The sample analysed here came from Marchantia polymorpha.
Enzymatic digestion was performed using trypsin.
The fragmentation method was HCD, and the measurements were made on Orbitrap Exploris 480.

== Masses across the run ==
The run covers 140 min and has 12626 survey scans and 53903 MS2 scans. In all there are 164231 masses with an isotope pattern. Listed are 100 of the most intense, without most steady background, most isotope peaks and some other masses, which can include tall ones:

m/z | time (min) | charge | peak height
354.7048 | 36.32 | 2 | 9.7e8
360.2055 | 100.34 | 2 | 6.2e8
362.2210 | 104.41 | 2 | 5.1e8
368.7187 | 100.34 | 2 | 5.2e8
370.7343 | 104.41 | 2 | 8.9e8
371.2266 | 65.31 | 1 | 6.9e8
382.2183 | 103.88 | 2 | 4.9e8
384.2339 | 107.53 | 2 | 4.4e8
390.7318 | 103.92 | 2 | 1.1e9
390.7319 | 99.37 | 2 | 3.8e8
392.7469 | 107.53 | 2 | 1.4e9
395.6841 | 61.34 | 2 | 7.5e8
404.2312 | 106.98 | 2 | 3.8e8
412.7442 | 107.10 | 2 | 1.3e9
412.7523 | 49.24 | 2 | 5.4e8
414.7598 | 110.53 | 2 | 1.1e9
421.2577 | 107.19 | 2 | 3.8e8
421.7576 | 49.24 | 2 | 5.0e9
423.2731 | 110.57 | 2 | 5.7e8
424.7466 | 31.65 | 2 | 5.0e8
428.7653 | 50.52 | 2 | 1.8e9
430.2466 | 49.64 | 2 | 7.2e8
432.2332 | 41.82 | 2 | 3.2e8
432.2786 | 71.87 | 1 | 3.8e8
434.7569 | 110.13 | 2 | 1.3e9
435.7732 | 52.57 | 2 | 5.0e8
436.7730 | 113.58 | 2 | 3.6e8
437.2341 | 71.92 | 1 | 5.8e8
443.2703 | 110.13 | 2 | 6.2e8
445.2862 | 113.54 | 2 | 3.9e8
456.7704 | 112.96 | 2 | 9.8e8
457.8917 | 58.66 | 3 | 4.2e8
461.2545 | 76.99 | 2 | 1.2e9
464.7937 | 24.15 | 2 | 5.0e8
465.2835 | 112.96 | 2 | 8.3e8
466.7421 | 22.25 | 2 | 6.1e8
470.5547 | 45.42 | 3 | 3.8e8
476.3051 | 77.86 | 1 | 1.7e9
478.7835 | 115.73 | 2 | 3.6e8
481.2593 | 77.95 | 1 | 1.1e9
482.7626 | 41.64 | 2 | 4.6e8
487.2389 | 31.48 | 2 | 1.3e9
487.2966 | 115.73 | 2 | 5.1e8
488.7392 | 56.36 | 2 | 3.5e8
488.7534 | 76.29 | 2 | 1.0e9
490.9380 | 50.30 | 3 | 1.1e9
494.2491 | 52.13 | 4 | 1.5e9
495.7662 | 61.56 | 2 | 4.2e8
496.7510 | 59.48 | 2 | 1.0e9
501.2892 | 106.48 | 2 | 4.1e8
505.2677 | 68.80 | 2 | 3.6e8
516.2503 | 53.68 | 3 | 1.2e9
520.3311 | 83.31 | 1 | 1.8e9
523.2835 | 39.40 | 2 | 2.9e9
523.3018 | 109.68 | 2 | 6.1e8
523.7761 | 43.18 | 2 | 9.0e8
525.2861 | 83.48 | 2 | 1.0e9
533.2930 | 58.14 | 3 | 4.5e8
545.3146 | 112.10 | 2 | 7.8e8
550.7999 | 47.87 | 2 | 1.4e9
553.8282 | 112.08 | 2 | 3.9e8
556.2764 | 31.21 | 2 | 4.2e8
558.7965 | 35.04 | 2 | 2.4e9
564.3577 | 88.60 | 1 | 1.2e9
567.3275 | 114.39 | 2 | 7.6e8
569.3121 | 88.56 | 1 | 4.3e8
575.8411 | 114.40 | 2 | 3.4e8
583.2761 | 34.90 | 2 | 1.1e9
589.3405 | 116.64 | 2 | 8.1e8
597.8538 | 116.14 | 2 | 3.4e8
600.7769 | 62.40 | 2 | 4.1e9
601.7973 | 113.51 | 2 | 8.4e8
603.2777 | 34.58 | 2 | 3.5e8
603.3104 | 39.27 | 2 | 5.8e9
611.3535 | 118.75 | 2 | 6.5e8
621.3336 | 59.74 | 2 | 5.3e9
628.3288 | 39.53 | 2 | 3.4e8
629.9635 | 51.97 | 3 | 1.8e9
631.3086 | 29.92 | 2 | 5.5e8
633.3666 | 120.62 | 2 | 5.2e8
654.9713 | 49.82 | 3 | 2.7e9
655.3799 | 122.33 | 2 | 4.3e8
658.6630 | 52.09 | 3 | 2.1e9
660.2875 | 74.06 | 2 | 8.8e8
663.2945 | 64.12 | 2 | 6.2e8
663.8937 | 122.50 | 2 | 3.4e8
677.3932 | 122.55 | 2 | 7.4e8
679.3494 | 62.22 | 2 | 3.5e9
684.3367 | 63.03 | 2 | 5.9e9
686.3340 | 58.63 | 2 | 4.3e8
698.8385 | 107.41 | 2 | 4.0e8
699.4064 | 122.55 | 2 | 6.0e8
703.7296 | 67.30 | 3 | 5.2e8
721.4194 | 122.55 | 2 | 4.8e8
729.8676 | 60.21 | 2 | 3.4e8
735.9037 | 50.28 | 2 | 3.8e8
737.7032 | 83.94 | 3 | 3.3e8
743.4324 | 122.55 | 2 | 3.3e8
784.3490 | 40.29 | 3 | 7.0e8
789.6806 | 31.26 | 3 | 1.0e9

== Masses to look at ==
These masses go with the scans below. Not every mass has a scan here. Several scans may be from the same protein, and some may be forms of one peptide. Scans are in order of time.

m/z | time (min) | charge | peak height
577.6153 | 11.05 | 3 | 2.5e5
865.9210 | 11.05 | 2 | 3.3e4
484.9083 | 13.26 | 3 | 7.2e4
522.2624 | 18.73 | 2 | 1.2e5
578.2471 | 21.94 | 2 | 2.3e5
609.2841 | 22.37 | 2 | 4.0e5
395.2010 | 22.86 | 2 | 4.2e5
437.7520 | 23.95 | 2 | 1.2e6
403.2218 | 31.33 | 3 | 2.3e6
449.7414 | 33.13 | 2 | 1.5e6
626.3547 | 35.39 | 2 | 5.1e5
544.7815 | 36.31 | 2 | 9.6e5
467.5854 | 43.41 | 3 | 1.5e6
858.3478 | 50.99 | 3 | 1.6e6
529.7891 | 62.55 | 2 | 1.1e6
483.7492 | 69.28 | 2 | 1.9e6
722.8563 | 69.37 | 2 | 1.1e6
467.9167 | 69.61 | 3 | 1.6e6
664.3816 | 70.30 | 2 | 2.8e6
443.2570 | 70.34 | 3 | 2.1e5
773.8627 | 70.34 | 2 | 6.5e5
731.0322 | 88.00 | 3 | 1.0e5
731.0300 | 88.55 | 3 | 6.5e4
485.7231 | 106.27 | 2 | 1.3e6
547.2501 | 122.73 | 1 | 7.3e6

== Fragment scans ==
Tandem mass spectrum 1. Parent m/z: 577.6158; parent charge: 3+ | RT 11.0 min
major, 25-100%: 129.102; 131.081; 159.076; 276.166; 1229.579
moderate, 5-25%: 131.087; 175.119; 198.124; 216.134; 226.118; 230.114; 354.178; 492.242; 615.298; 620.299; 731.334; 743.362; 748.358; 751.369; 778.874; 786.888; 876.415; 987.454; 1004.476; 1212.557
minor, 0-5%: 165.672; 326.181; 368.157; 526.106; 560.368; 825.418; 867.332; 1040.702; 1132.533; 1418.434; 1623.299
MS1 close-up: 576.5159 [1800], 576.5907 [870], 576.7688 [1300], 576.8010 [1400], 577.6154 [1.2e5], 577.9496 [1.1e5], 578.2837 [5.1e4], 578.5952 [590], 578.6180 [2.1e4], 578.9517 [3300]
Best candidate: SAAGSKPQQQQQTDTR (99%)
Ions assigned: a2+ 131.081 | b2+ 159.076 | y1+ 175.119 | internal PQ-CO 198.124 | internal SK 216.134 | internal PQ 226.118 | b3+ 230.114 | y2+ 276.166 | internal PQQ 354.178 | y4+ 492.242 | y10++ 615.298 | y5+ 620.299 | y6-NH3+ 731.334 | y6+ 748.358 | y13++ 751.369 | b15++ 778.874 | y14++ 786.888 | y7+ 876.415 | y8-NH3+ 987.454 | y8+ 1004.476 | y9+ 1132.533 | y10-NH3+ 1212.557 | y10+ 1229.579

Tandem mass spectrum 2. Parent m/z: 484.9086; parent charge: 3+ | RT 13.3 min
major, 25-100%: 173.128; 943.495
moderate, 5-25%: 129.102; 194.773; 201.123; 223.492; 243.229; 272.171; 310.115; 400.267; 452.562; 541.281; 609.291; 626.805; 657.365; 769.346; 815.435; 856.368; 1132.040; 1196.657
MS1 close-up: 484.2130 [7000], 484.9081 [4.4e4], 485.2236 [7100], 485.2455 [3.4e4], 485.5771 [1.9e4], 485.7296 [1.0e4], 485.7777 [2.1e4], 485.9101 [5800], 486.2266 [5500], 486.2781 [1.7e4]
Best candidate: no reliable match

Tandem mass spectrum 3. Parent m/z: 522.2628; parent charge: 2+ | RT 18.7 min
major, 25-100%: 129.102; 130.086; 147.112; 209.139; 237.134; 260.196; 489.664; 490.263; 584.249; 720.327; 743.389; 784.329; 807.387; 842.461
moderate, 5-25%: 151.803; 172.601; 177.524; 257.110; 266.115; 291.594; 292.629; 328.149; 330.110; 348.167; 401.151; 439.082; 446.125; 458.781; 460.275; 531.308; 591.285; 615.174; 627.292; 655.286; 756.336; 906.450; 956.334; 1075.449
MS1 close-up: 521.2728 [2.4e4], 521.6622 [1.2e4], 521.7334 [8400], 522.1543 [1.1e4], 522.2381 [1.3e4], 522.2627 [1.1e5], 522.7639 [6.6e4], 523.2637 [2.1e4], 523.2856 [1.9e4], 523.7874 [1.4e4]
Best candidate: HVEM[Oxidation]AAEIK (99%)
Ions assigned: y1-H2O+ 129.102 | y1-NH3+ 130.086 | y1+ 147.112 | a2+ 209.139 | b2+ 237.134 | b4++ 257.110 | y2+ 260.196 | b5++ 292.629 | b6++ 328.149 | b3-H2O+ 348.167 | y4+ 460.275 | parent-CH4SO++ 490.263 | y5+ 531.308 | b5+ 584.249 | b6-CH4SO+ 591.285 | a6+ 627.292 | b6+ 655.286 | b7-CH4SO+ 720.327 | y7-CH4SO+ 743.389 | a7+ 756.336 | b7+ 784.329 | y7+ 807.387 | y8-CH4SO+ 842.461 | y8+ 906.450

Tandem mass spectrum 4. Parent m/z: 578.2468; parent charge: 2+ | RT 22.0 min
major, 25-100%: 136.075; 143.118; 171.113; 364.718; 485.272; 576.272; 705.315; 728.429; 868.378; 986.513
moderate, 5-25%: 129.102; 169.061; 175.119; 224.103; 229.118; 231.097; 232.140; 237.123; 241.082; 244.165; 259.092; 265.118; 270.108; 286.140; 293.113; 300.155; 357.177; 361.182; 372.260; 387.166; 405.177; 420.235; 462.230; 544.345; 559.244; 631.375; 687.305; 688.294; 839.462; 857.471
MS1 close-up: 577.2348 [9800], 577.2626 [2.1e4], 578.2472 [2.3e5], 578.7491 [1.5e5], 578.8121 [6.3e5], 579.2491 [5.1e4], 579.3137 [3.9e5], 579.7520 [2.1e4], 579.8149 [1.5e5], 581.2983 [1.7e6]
Best candidate: EGTYENTEGR (99%)
Ions assigned: immonium Y 136.075 | b2-H2O+ 169.061 | y1+ 175.119 | y2+ 232.140 | b3-H2O+ 270.108 | y3+ 361.182 | y4+ 462.230 | y5-NH3+ 559.244 | y5+ 576.272 | y6-H2O+ 687.305 | y6-NH3+ 688.294 | y6+ 705.315 | y7+ 868.378

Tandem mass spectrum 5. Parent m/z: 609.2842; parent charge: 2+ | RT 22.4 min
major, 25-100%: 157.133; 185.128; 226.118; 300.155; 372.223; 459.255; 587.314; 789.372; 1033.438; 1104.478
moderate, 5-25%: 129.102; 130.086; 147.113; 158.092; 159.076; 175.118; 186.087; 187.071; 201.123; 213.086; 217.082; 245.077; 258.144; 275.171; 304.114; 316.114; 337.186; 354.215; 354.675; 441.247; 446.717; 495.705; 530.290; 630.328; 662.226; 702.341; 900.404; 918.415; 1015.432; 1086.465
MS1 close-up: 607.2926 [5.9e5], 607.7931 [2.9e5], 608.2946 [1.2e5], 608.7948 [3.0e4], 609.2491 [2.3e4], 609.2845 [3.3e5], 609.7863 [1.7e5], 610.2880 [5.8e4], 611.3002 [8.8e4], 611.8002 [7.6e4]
Best candidate: LADESDGASPQK (99%)
Ions assigned: y1-H2O+ 129.102 | y1-NH3+ 130.086 | y1+ 147.113 | a2+ 157.133 | internal AS 159.076 | b2+ 185.128 | internal AD 187.071 | internal ES 217.082 | internal PQ 226.118 | internal DE 245.077 | y2-NH3+ 258.144 | y2+ 275.171 | b3+ 300.155 | internal ADE 316.114 | y3-H2O+ 354.215 | y3+ 372.223 | y4-H2O+ 441.247 | y4+ 459.255 | y5+ 530.290 | y6+ 587.314 | y7+ 702.341 | y8+ 789.372 | y9-H2O+ 900.404 | y9+ 918.415 | y10-H2O+ 1015.432 | y10+ 1033.438 | y11-H2O+ 1086.465 | y11+ 1104.478

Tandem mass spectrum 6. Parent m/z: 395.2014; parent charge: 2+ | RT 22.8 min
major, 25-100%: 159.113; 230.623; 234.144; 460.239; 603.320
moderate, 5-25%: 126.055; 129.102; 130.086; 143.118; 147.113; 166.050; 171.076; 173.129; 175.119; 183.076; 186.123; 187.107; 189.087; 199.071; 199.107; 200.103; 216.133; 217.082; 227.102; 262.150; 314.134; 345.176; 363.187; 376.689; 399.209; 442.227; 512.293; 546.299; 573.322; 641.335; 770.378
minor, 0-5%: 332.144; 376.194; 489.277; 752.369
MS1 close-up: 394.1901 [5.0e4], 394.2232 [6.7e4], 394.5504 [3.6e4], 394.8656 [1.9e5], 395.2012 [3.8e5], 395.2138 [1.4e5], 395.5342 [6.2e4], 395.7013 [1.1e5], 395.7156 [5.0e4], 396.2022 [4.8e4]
Best candidate: ESLPESK (99%)
Ions assigned: y1-H2O+ 129.102 | y1-NH3+ 130.086 | y1+ 147.113 | a2+ 189.087 | b2-H2O+ 199.071 | y2-H2O+ 216.133 | b2+ 217.082 | y4++ 230.623 | y2+ 234.144 | internal PES 314.134 | y3-H2O+ 345.176 | y3+ 363.187 | y4-H2O+ 442.227 | y4+ 460.239 | y5+ 573.322

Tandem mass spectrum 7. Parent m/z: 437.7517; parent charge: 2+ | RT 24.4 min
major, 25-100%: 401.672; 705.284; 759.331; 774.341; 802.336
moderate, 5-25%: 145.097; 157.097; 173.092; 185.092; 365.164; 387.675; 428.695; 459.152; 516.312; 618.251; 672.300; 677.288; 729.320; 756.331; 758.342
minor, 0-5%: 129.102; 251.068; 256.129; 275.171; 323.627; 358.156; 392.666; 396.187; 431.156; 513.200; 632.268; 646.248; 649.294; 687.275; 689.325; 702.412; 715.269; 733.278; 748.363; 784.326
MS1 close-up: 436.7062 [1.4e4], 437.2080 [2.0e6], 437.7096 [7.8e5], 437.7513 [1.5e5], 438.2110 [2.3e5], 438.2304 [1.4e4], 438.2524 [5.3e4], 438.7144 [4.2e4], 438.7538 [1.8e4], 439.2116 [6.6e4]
Best candidate: TASVAAVGAK (90%)
Ions assigned: y1-H2O+ 129.102 | a2+ 145.097 | b2+ 173.092 | y3+ 275.171 | y6+ 516.312 | y8+ 702.412

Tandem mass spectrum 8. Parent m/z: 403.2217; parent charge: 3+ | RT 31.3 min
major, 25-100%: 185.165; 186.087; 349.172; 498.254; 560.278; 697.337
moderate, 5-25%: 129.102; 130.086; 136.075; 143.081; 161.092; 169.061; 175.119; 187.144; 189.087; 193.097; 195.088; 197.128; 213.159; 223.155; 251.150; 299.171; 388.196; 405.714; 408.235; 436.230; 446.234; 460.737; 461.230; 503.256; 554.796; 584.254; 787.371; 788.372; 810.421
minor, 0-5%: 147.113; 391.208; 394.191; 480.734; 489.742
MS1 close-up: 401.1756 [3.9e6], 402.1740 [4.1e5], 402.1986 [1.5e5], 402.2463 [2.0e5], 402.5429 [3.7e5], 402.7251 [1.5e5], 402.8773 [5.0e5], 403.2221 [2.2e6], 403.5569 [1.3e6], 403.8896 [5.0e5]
Best candidate: unidentified

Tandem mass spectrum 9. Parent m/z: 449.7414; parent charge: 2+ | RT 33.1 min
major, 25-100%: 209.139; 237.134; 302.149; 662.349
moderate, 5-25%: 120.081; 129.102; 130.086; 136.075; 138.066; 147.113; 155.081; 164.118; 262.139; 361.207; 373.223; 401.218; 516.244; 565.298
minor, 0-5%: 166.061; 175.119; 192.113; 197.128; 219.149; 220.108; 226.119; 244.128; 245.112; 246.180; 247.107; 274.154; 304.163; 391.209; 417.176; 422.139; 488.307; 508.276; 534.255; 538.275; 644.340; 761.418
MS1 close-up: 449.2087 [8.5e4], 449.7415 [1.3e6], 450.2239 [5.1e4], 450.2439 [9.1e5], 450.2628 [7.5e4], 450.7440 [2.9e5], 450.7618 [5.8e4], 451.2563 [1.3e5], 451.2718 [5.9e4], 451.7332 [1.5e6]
Best candidate: HVPGFVDK (99%)
Ions assigned: immonium F 120.081 | y1-H2O+ 129.102 | y1-NH3+ 130.086 | y1+ 147.113 | internal PG 155.081 | internal VP 197.128 | a2+ 209.139 | b2+ 237.134 | y2-H2O+ 244.128 | y2-NH3+ 245.112 | y2+ 262.139 | internal PGF 302.149 | internal GFV 304.163 | y3+ 361.207 | b4+ 391.209 | internal VPGF 401.218 | y4+ 508.276 | internal PGFVD 516.244 | b5+ 538.275 | y5+ 565.298 | y6-H2O+ 644.340 | y6+ 662.349 | y7+ 761.418

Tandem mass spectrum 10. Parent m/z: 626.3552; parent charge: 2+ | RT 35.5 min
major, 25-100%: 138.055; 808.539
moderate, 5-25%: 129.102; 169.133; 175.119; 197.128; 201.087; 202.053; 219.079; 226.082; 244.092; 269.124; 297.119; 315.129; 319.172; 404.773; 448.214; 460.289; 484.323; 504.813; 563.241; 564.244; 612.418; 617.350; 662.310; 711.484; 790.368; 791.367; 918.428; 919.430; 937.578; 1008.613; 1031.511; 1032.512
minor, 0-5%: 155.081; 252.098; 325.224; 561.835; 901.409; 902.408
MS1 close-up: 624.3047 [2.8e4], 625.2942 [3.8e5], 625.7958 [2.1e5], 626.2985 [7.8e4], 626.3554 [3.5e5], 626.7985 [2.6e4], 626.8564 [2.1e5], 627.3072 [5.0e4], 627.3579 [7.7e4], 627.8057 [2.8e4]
Best candidate: ENAEPVKPLVR (99%)
Ions assigned: internal PV-CO 169.133 | y1+ 175.119 | internal PV 197.128 | internal AE 201.087 | b2-H2O+ 226.082 | b2+ 244.092 | b3-H2O+ 297.119 | b3+ 315.129 | internal PVK 325.224 | y7++ 404.773 | y8-H2O++ 460.289 | y4+ 484.323 | y9++ 504.813 | y10++ 561.835 | y5+ 612.418 | parent-H2O++ 617.350 | y6+ 711.484 | y7+ 808.539 | y8+ 937.578 | y9+ 1008.613
Likely also present: AM[Oxidation]LQQVDEGSR/2 at m/z 625.29, with b2+ 219.079 | y3+ 319.172 | y4+ 448.214 | y5+ 563.241 | y6+ 662.310 | y7+ 790.368 | y8+ 918.428 | y9+ 1031.511

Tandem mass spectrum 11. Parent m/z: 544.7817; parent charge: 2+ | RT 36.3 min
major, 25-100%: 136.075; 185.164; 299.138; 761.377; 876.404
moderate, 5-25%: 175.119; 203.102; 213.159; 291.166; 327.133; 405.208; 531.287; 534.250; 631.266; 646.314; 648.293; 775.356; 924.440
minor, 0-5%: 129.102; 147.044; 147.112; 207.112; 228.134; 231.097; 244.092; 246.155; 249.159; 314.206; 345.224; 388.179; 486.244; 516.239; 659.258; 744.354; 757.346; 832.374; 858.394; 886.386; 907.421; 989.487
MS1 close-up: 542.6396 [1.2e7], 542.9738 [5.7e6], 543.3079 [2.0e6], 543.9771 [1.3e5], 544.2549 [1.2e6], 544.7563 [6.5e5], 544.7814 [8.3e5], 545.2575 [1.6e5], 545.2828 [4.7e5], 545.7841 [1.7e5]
Best candidate: VITEDGEVAR (99%)
Ions assigned: y1+ 175.119 | a2+ 185.164 | internal TE-CO 203.102 | b2+ 213.159 | internal TE 231.097 | y2+ 246.155 | b3+ 314.206 | y3+ 345.224 | y7++ 388.179 | y9-H2O++ 486.244 | y5+ 531.287 | y6+ 646.314 | y7-H2O+ 757.346 | y7+ 775.356 | y8-H2O+ 858.394 | y8+ 876.404 | y9+ 989.487

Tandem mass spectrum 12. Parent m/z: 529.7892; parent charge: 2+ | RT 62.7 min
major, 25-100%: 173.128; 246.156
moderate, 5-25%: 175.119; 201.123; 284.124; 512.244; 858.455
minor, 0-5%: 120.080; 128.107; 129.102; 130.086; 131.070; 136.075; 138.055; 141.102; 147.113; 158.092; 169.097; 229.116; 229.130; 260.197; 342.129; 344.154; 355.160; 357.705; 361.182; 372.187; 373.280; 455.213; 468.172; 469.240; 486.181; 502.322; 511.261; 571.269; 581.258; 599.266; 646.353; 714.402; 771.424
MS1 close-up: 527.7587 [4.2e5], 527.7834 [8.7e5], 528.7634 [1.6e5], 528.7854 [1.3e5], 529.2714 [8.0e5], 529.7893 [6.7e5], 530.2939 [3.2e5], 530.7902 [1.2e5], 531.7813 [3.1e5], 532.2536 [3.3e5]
Best candidate: SISGPDEILK (99%)
Ions assigned: y1-H2O+ 129.102 | y1-NH3+ 130.086 | y1+ 147.113 | a2+ 173.128 | b2+ 201.123 | y2+ 260.197 | internal PDE 342.129 | y6++ 357.705 | y3+ 373.280 | internal PDEI 455.213 | y4+ 502.322 | y6+ 714.402 | y7+ 771.424 | y8+ 858.455

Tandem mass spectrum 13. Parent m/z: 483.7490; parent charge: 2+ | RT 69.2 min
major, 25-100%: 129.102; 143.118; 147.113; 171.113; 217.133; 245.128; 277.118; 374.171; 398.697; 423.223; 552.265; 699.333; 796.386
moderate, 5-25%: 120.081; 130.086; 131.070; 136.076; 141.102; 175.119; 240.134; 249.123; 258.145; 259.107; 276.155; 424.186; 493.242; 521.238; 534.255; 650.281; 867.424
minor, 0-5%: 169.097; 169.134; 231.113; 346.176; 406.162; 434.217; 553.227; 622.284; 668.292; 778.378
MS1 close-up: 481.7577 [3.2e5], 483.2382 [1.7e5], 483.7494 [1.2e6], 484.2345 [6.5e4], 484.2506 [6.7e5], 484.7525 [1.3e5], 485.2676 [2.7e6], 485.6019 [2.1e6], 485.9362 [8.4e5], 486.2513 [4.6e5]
Best candidate: VAPFEFEK (99%)
Ions assigned: immonium F 120.081 | y1-H2O+ 129.102 | y1-NH3+ 130.086 | internal AP-CO 141.102 | a2+ 143.118 | y1+ 147.113 | internal AP 169.097 | b2+ 171.113 | internal PF-CO 217.133 | internal PF 245.128 | internal FE-CO 249.123 | y2-H2O+ 258.145 | internal FE-H2O 259.107 | y2+ 276.155 | internal FE 277.118 | internal PFE 374.171 | y6++ 398.697 | internal EFE 406.162 | y3+ 423.223 | internal FEF 424.186 | y7++ 434.217 | internal PFEF 521.238 | y4-H2O+ 534.255 | y4+ 552.265 | internal FEFE 553.227 | internal PFEFE 650.281 | y5+ 699.333 | y6-H2O+ 778.378 | y6+ 796.386 | y7+ 867.424

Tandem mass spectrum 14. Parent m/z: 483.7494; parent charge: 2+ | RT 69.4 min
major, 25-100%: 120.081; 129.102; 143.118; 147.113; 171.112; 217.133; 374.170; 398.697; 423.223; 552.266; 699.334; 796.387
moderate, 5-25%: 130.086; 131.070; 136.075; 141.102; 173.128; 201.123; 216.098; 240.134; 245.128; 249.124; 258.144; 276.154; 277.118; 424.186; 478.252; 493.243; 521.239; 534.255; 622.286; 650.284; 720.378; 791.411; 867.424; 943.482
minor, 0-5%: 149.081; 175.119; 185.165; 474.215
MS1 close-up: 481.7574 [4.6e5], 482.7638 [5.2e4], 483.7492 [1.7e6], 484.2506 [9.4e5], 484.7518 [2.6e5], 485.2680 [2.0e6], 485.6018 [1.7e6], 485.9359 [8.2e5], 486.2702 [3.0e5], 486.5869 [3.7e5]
Same precursor as scan 13 and at about the same time. Shared peaks include scan 13's y1+, y2+, y3+, y4+, y5+, y6+, y6++ and y7+.
Best candidate: VAPFEFEK (99%)
Ions assigned: immonium F 120.081 | y1-H2O+ 129.102 | y1-NH3+ 130.086 | a2+ 143.118 | y1+ 147.113 | b2+ 171.112 | internal PF-CO 217.133 | internal PF 245.128 | internal FE-CO 249.124 | y2-H2O+ 258.144 | y2+ 276.154 | internal FE 277.118 | internal PFE 374.170 | y6++ 398.697 | y3+ 423.223 | internal FEF 424.186 | internal PFEF 521.239 | y4-H2O+ 534.255 | y4+ 552.266 | internal PFEFE 650.284 | y5+ 699.334 | y6+ 796.387 | y7+ 867.424

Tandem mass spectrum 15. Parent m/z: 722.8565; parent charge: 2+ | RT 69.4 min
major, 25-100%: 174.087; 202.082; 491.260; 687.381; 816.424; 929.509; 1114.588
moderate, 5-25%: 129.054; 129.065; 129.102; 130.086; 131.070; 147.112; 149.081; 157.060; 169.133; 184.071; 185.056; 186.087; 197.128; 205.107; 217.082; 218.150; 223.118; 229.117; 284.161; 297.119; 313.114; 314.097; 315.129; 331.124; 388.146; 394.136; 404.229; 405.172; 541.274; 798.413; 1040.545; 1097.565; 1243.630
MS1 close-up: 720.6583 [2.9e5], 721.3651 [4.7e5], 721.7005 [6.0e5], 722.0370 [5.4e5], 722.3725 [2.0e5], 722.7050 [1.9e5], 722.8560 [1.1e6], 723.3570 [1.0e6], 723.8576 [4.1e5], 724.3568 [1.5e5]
Best candidate: NSEGQLEPVSWAK (99%)
Ions assigned: y1-H2O+ 129.102 | y1-NH3+ 130.086 | y1+ 147.112 | internal PV-CO 169.133 | a2+ 174.087 | b2-H2O+ 184.071 | b2-NH3+ 185.056 | internal GQ 186.087 | internal PV 197.128 | b2+ 202.082 | internal SE 217.082 | y2+ 218.150 | internal PVS 284.161 | internal EGQ-H2O 297.119 | b3-H2O+ 313.114 | b3-NH3+ 314.097 | internal EGQ 315.129 | b3+ 331.124 | b4+ 388.146 | y3+ 404.229 | y4+ 491.260 | internal PVSWA 541.274 | y6+ 687.381 | y7-H2O+ 798.413 | y7+ 816.424 | y8+ 929.509 | y9-NH3+ 1040.545 | y10-NH3+ 1097.565 | y10+ 1114.588 | y11+ 1243.630

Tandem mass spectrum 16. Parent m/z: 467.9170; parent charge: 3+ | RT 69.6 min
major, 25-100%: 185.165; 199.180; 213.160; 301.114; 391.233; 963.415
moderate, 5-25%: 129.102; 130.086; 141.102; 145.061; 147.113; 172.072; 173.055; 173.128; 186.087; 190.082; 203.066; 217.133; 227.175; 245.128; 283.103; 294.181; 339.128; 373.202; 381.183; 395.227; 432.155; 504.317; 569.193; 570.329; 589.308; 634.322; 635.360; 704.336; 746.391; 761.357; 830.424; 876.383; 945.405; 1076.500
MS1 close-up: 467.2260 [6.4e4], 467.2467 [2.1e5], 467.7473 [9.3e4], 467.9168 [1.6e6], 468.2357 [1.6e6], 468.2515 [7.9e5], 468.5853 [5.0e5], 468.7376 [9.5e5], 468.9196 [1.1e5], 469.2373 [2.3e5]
Best candidate: VLLLSDGN[Deamidated]GHFTK (98%)
Ions assigned: y1-H2O+ 129.102 | y1-NH3+ 130.086 | y1+ 147.113 | a2+ 185.165 | b2+ 213.160 | y7++ 381.183 | y3+ 395.227 | y5+ 589.308 | y6+ 704.336 | y7+ 761.357 | y8+ 876.383 | y9-H2O+ 945.405 | y9+ 963.415 | y10+ 1076.500

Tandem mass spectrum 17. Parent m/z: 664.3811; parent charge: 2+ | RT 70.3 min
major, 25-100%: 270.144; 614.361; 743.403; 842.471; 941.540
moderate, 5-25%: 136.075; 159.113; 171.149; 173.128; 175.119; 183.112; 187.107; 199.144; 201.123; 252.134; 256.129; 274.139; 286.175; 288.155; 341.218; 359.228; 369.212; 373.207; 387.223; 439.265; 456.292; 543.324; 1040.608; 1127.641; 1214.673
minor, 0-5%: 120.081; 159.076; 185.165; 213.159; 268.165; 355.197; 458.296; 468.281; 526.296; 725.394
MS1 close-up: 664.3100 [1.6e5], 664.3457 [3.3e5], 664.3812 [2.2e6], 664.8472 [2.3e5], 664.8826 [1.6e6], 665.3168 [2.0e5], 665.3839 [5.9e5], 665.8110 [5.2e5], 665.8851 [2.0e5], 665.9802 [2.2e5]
Best candidate: ISSVVVEASPLAR (99%)
Ions assigned: internal AS 159.076 | internal SV-CO 159.113 | internal VV-CO 171.149 | a2+ 173.128 | y1+ 175.119 | b2-H2O+ 183.112 | internal SV 187.107 | internal VV 199.144 | b2+ 201.123 | internal ASP 256.129 | internal SVV-H2O 268.165 | b3-H2O+ 270.144 | internal SSV 274.139 | internal SVV 286.175 | b3+ 288.155 | a4+ 359.228 | b4-H2O+ 369.212 | internal SSVV 373.207 | b4+ 387.223 | y4-NH3+ 439.265 | y4+ 456.292 | b5-H2O+ 468.281 | y5-NH3+ 526.296 | y5+ 543.324 | y6+ 614.361 | y7-H2O+ 725.394 | y7+ 743.403 | y8+ 842.471 | y9+ 941.540 | y10+ 1040.608 | y11+ 1127.641 | y12+ 1214.673

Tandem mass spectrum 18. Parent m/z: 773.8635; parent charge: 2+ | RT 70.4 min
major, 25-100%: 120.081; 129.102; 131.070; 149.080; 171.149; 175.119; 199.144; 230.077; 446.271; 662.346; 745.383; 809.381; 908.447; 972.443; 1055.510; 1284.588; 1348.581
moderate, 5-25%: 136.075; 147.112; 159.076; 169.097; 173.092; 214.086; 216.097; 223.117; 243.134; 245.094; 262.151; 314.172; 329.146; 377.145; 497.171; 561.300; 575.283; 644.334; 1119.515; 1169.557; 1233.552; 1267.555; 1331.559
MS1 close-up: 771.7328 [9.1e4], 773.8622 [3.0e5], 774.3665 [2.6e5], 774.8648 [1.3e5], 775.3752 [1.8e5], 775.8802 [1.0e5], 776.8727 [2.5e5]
Best candidate: VVDNFYM[Oxidation]TDAISR (99%)
Ions assigned: immonium F 120.081 | immonium Y 136.075 | a2+ 171.149 | y1+ 175.119 | b2+ 199.144 | internal DN 230.077 | y2+ 262.151 | b3+ 314.172 | internal VDN 329.146 | internal DNF 377.145 | y4+ 446.271 | y5+ 561.300 | b5+ 575.283 | y6-H2O+ 644.334 | y6+ 662.346 | y7-CH4SO+ 745.383 | y7+ 809.381 | y8-CH4SO+ 908.447 | y8+ 972.443 | y9-CH4SO+ 1055.510 | y9+ 1119.515 | y10-CH4SO+ 1169.557 | y10+ 1233.552 | b11-H2O+ 1267.555 | y11-CH4SO+ 1284.588 | y11-NH3+ 1331.559 | y11+ 1348.581

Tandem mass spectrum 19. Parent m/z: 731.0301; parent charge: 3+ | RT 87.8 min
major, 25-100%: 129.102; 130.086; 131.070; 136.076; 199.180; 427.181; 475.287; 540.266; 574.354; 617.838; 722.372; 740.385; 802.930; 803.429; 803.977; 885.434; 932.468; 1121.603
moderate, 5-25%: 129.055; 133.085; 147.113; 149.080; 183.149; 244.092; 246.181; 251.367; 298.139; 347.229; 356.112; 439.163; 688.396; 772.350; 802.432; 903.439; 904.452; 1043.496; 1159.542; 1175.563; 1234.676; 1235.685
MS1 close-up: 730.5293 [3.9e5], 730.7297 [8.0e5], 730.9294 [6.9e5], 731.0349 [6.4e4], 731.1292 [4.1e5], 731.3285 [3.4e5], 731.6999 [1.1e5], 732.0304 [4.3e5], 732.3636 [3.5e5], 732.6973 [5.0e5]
Best candidate: LPEAELSYLDQEN[Deamidated]NVQTVK (85%); alternatively LPEAELSYLDQENN[Deamidated]VQTVK (10%)
The fragments leave the site open.
Ions assigned (best match): y1-H2O+ 129.102 | y1-NH3+ 130.086 | immonium Y 136.076 | y1+ 147.113 | a2+ 183.149 | internal DQ 244.092 | y2+ 246.181 | internal PEA 298.139 | y3+ 347.229 | internal PEAE 427.181 | y4+ 475.287 | b5+ 540.266 | y5+ 574.354 | y6+ 688.396 | b7-H2O+ 722.372 | b7+ 740.385 | y7+ 803.429 | b8-H2O+ 885.434 | b8+ 903.439 | y8+ 932.468 | y9-NH3+ 1043.496 | y10+ 1175.563

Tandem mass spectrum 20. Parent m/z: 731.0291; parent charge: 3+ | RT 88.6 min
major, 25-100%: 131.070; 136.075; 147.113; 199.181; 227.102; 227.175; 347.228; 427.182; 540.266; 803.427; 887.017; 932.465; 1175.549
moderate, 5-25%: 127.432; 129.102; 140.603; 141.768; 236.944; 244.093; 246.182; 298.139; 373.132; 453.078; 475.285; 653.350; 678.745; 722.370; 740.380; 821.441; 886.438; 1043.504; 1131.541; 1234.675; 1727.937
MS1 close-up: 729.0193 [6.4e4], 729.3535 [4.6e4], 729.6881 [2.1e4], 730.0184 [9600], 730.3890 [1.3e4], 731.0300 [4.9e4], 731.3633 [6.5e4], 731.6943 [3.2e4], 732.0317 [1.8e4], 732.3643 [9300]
Best candidate: LPEAELSYLDQENN[Deamidated]VQTVK (50%); alternatively LPEAELSYLDQEN[Deamidated]NVQTVK (50%)
The fragments leave the site open.
Ions assigned (best match): y1-H2O+ 129.102 | immonium Y 136.075 | y1+ 147.113 | internal PE 227.102 | internal DQ 244.093 | y2+ 246.182 | internal PEA 298.139 | y3+ 347.228 | internal DQE 373.132 | internal PEAE 427.182 | y4+ 475.285 | b5+ 540.266 | b6+ 653.350 | b7-H2O+ 722.370 | b7+ 740.380 | y7+ 803.427 | y8+ 932.465 | y9-NH3+ 1043.504 | b10+ 1131.541 | y10+ 1175.549

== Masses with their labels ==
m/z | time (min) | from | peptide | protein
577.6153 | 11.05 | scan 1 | SAAGSKPQQQQQTDTR | Glutaredoxin domain-containing protein (A0AAF6AXH9)
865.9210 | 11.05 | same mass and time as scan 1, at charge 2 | SAAGSKPQQQQQTDTR | Glutaredoxin domain-containing protein (A0AAF6AXH9)
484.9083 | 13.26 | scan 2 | not assigned | -
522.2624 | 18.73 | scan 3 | HVEM[Oxidation]AAEIK | Vacuolar protein sorting-associated protein 51 homolog (A0A176WQH3)
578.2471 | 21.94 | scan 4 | EGTYENTEGR | NADH dehydrogenase [ubiquinone] iron-sulfur protein 1, mitochondrial (A0A176VNQ2)
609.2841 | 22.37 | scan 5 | LADESDGASPQK | Vacuolar protein sorting-associated protein 51 homolog (A0A176WQH3)
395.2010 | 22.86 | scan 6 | ESLPESK | NADH dehydrogenase [ubiquinone] iron-sulfur protein 1, mitochondrial (A0A176VNQ2)
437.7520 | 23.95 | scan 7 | TASVAAVGAK | NADH dehydrogenase [ubiquinone] iron-sulfur protein 1, mitochondrial (A0A176VNQ2)
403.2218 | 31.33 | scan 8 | not assigned | -
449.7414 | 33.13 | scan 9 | HVPGFVDK | peptidylprolyl isomerase (A0A176W0D8)
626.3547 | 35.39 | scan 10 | ENAEPVKPLVR | Glutaredoxin domain-containing protein (A0AAF6AXH9)
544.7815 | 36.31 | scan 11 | VITEDGEVAR | Glutaredoxin domain-containing protein (A0AAF6AXH9)
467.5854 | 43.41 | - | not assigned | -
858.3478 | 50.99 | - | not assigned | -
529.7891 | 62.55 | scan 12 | SISGPDEILK | peptidylprolyl isomerase (A0A176W0D8)
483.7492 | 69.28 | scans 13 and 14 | VAPFEFEK | Glutaredoxin domain-containing protein (A0AAF6AXH9)
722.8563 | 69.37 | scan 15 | NSEGQLEPVSWAK | NADH dehydrogenase [ubiquinone] iron-sulfur protein 1, mitochondrial (A0A176VNQ2)
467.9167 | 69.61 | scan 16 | VLLLSDGN[Deamidated]GHFTK | peptidylprolyl isomerase (A0A176W0D8)
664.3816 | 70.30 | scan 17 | ISSVVVEASPLAR | Glutaredoxin domain-containing protein (A0AAF6AXH9)
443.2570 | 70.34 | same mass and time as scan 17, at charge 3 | ISSVVVEASPLAR | Glutaredoxin domain-containing protein (A0AAF6AXH9)
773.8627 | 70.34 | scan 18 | VVDNFYM[Oxidation]TDAISR | NADH dehydrogenase [ubiquinone] iron-sulfur protein 1, mitochondrial (A0A176VNQ2)
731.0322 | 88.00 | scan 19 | LPEAELSYLDQEN[Deamidated]NVQTVK (site uncertain) | peptidylprolyl isomerase (A0A176W0D8)
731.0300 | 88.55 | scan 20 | LPEAELSYLDQENN[Deamidated]VQTVK (site uncertain) | peptidylprolyl isomerase (A0A176W0D8)
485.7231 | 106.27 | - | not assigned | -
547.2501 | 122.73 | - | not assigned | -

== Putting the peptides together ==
- Scans 1, 10, 11, 13, 14 and 17: 5 peptides of Glutaredoxin domain-containing protein (Mp_3g04860, A0AAF6AXH9). These scans cover residues 253-263, 298-313, 422-434, 449-456 and 598-607 of its 623 residues.
- Scans 3 and 5: 2 peptides of Vacuolar protein sorting-associated protein 51 homolog (AXG93_1247s1180, A0A176WQH3). These scans cover residues 69-77 and 291-302 of its 813 residues.
- Scans 4, 6, 7, 15 and 18: 5 peptides of NADH dehydrogenase [ubiquinone] iron-sulfur protein 1, mitochondrial (AXG93_2423s1290, A0A176VNQ2). These scans cover residues 100-109, 395-407, 674-683, 749-755 and 766-778 of its 793 residues.
- Scans 9, 12, 16, 19 and 20: 4 peptides of peptidylprolyl isomerase (AXG93_1406s1220, A0A176W0D8). These scans cover residues 157-175, 202-209, 245-257 and 300-309 of its 427 residues.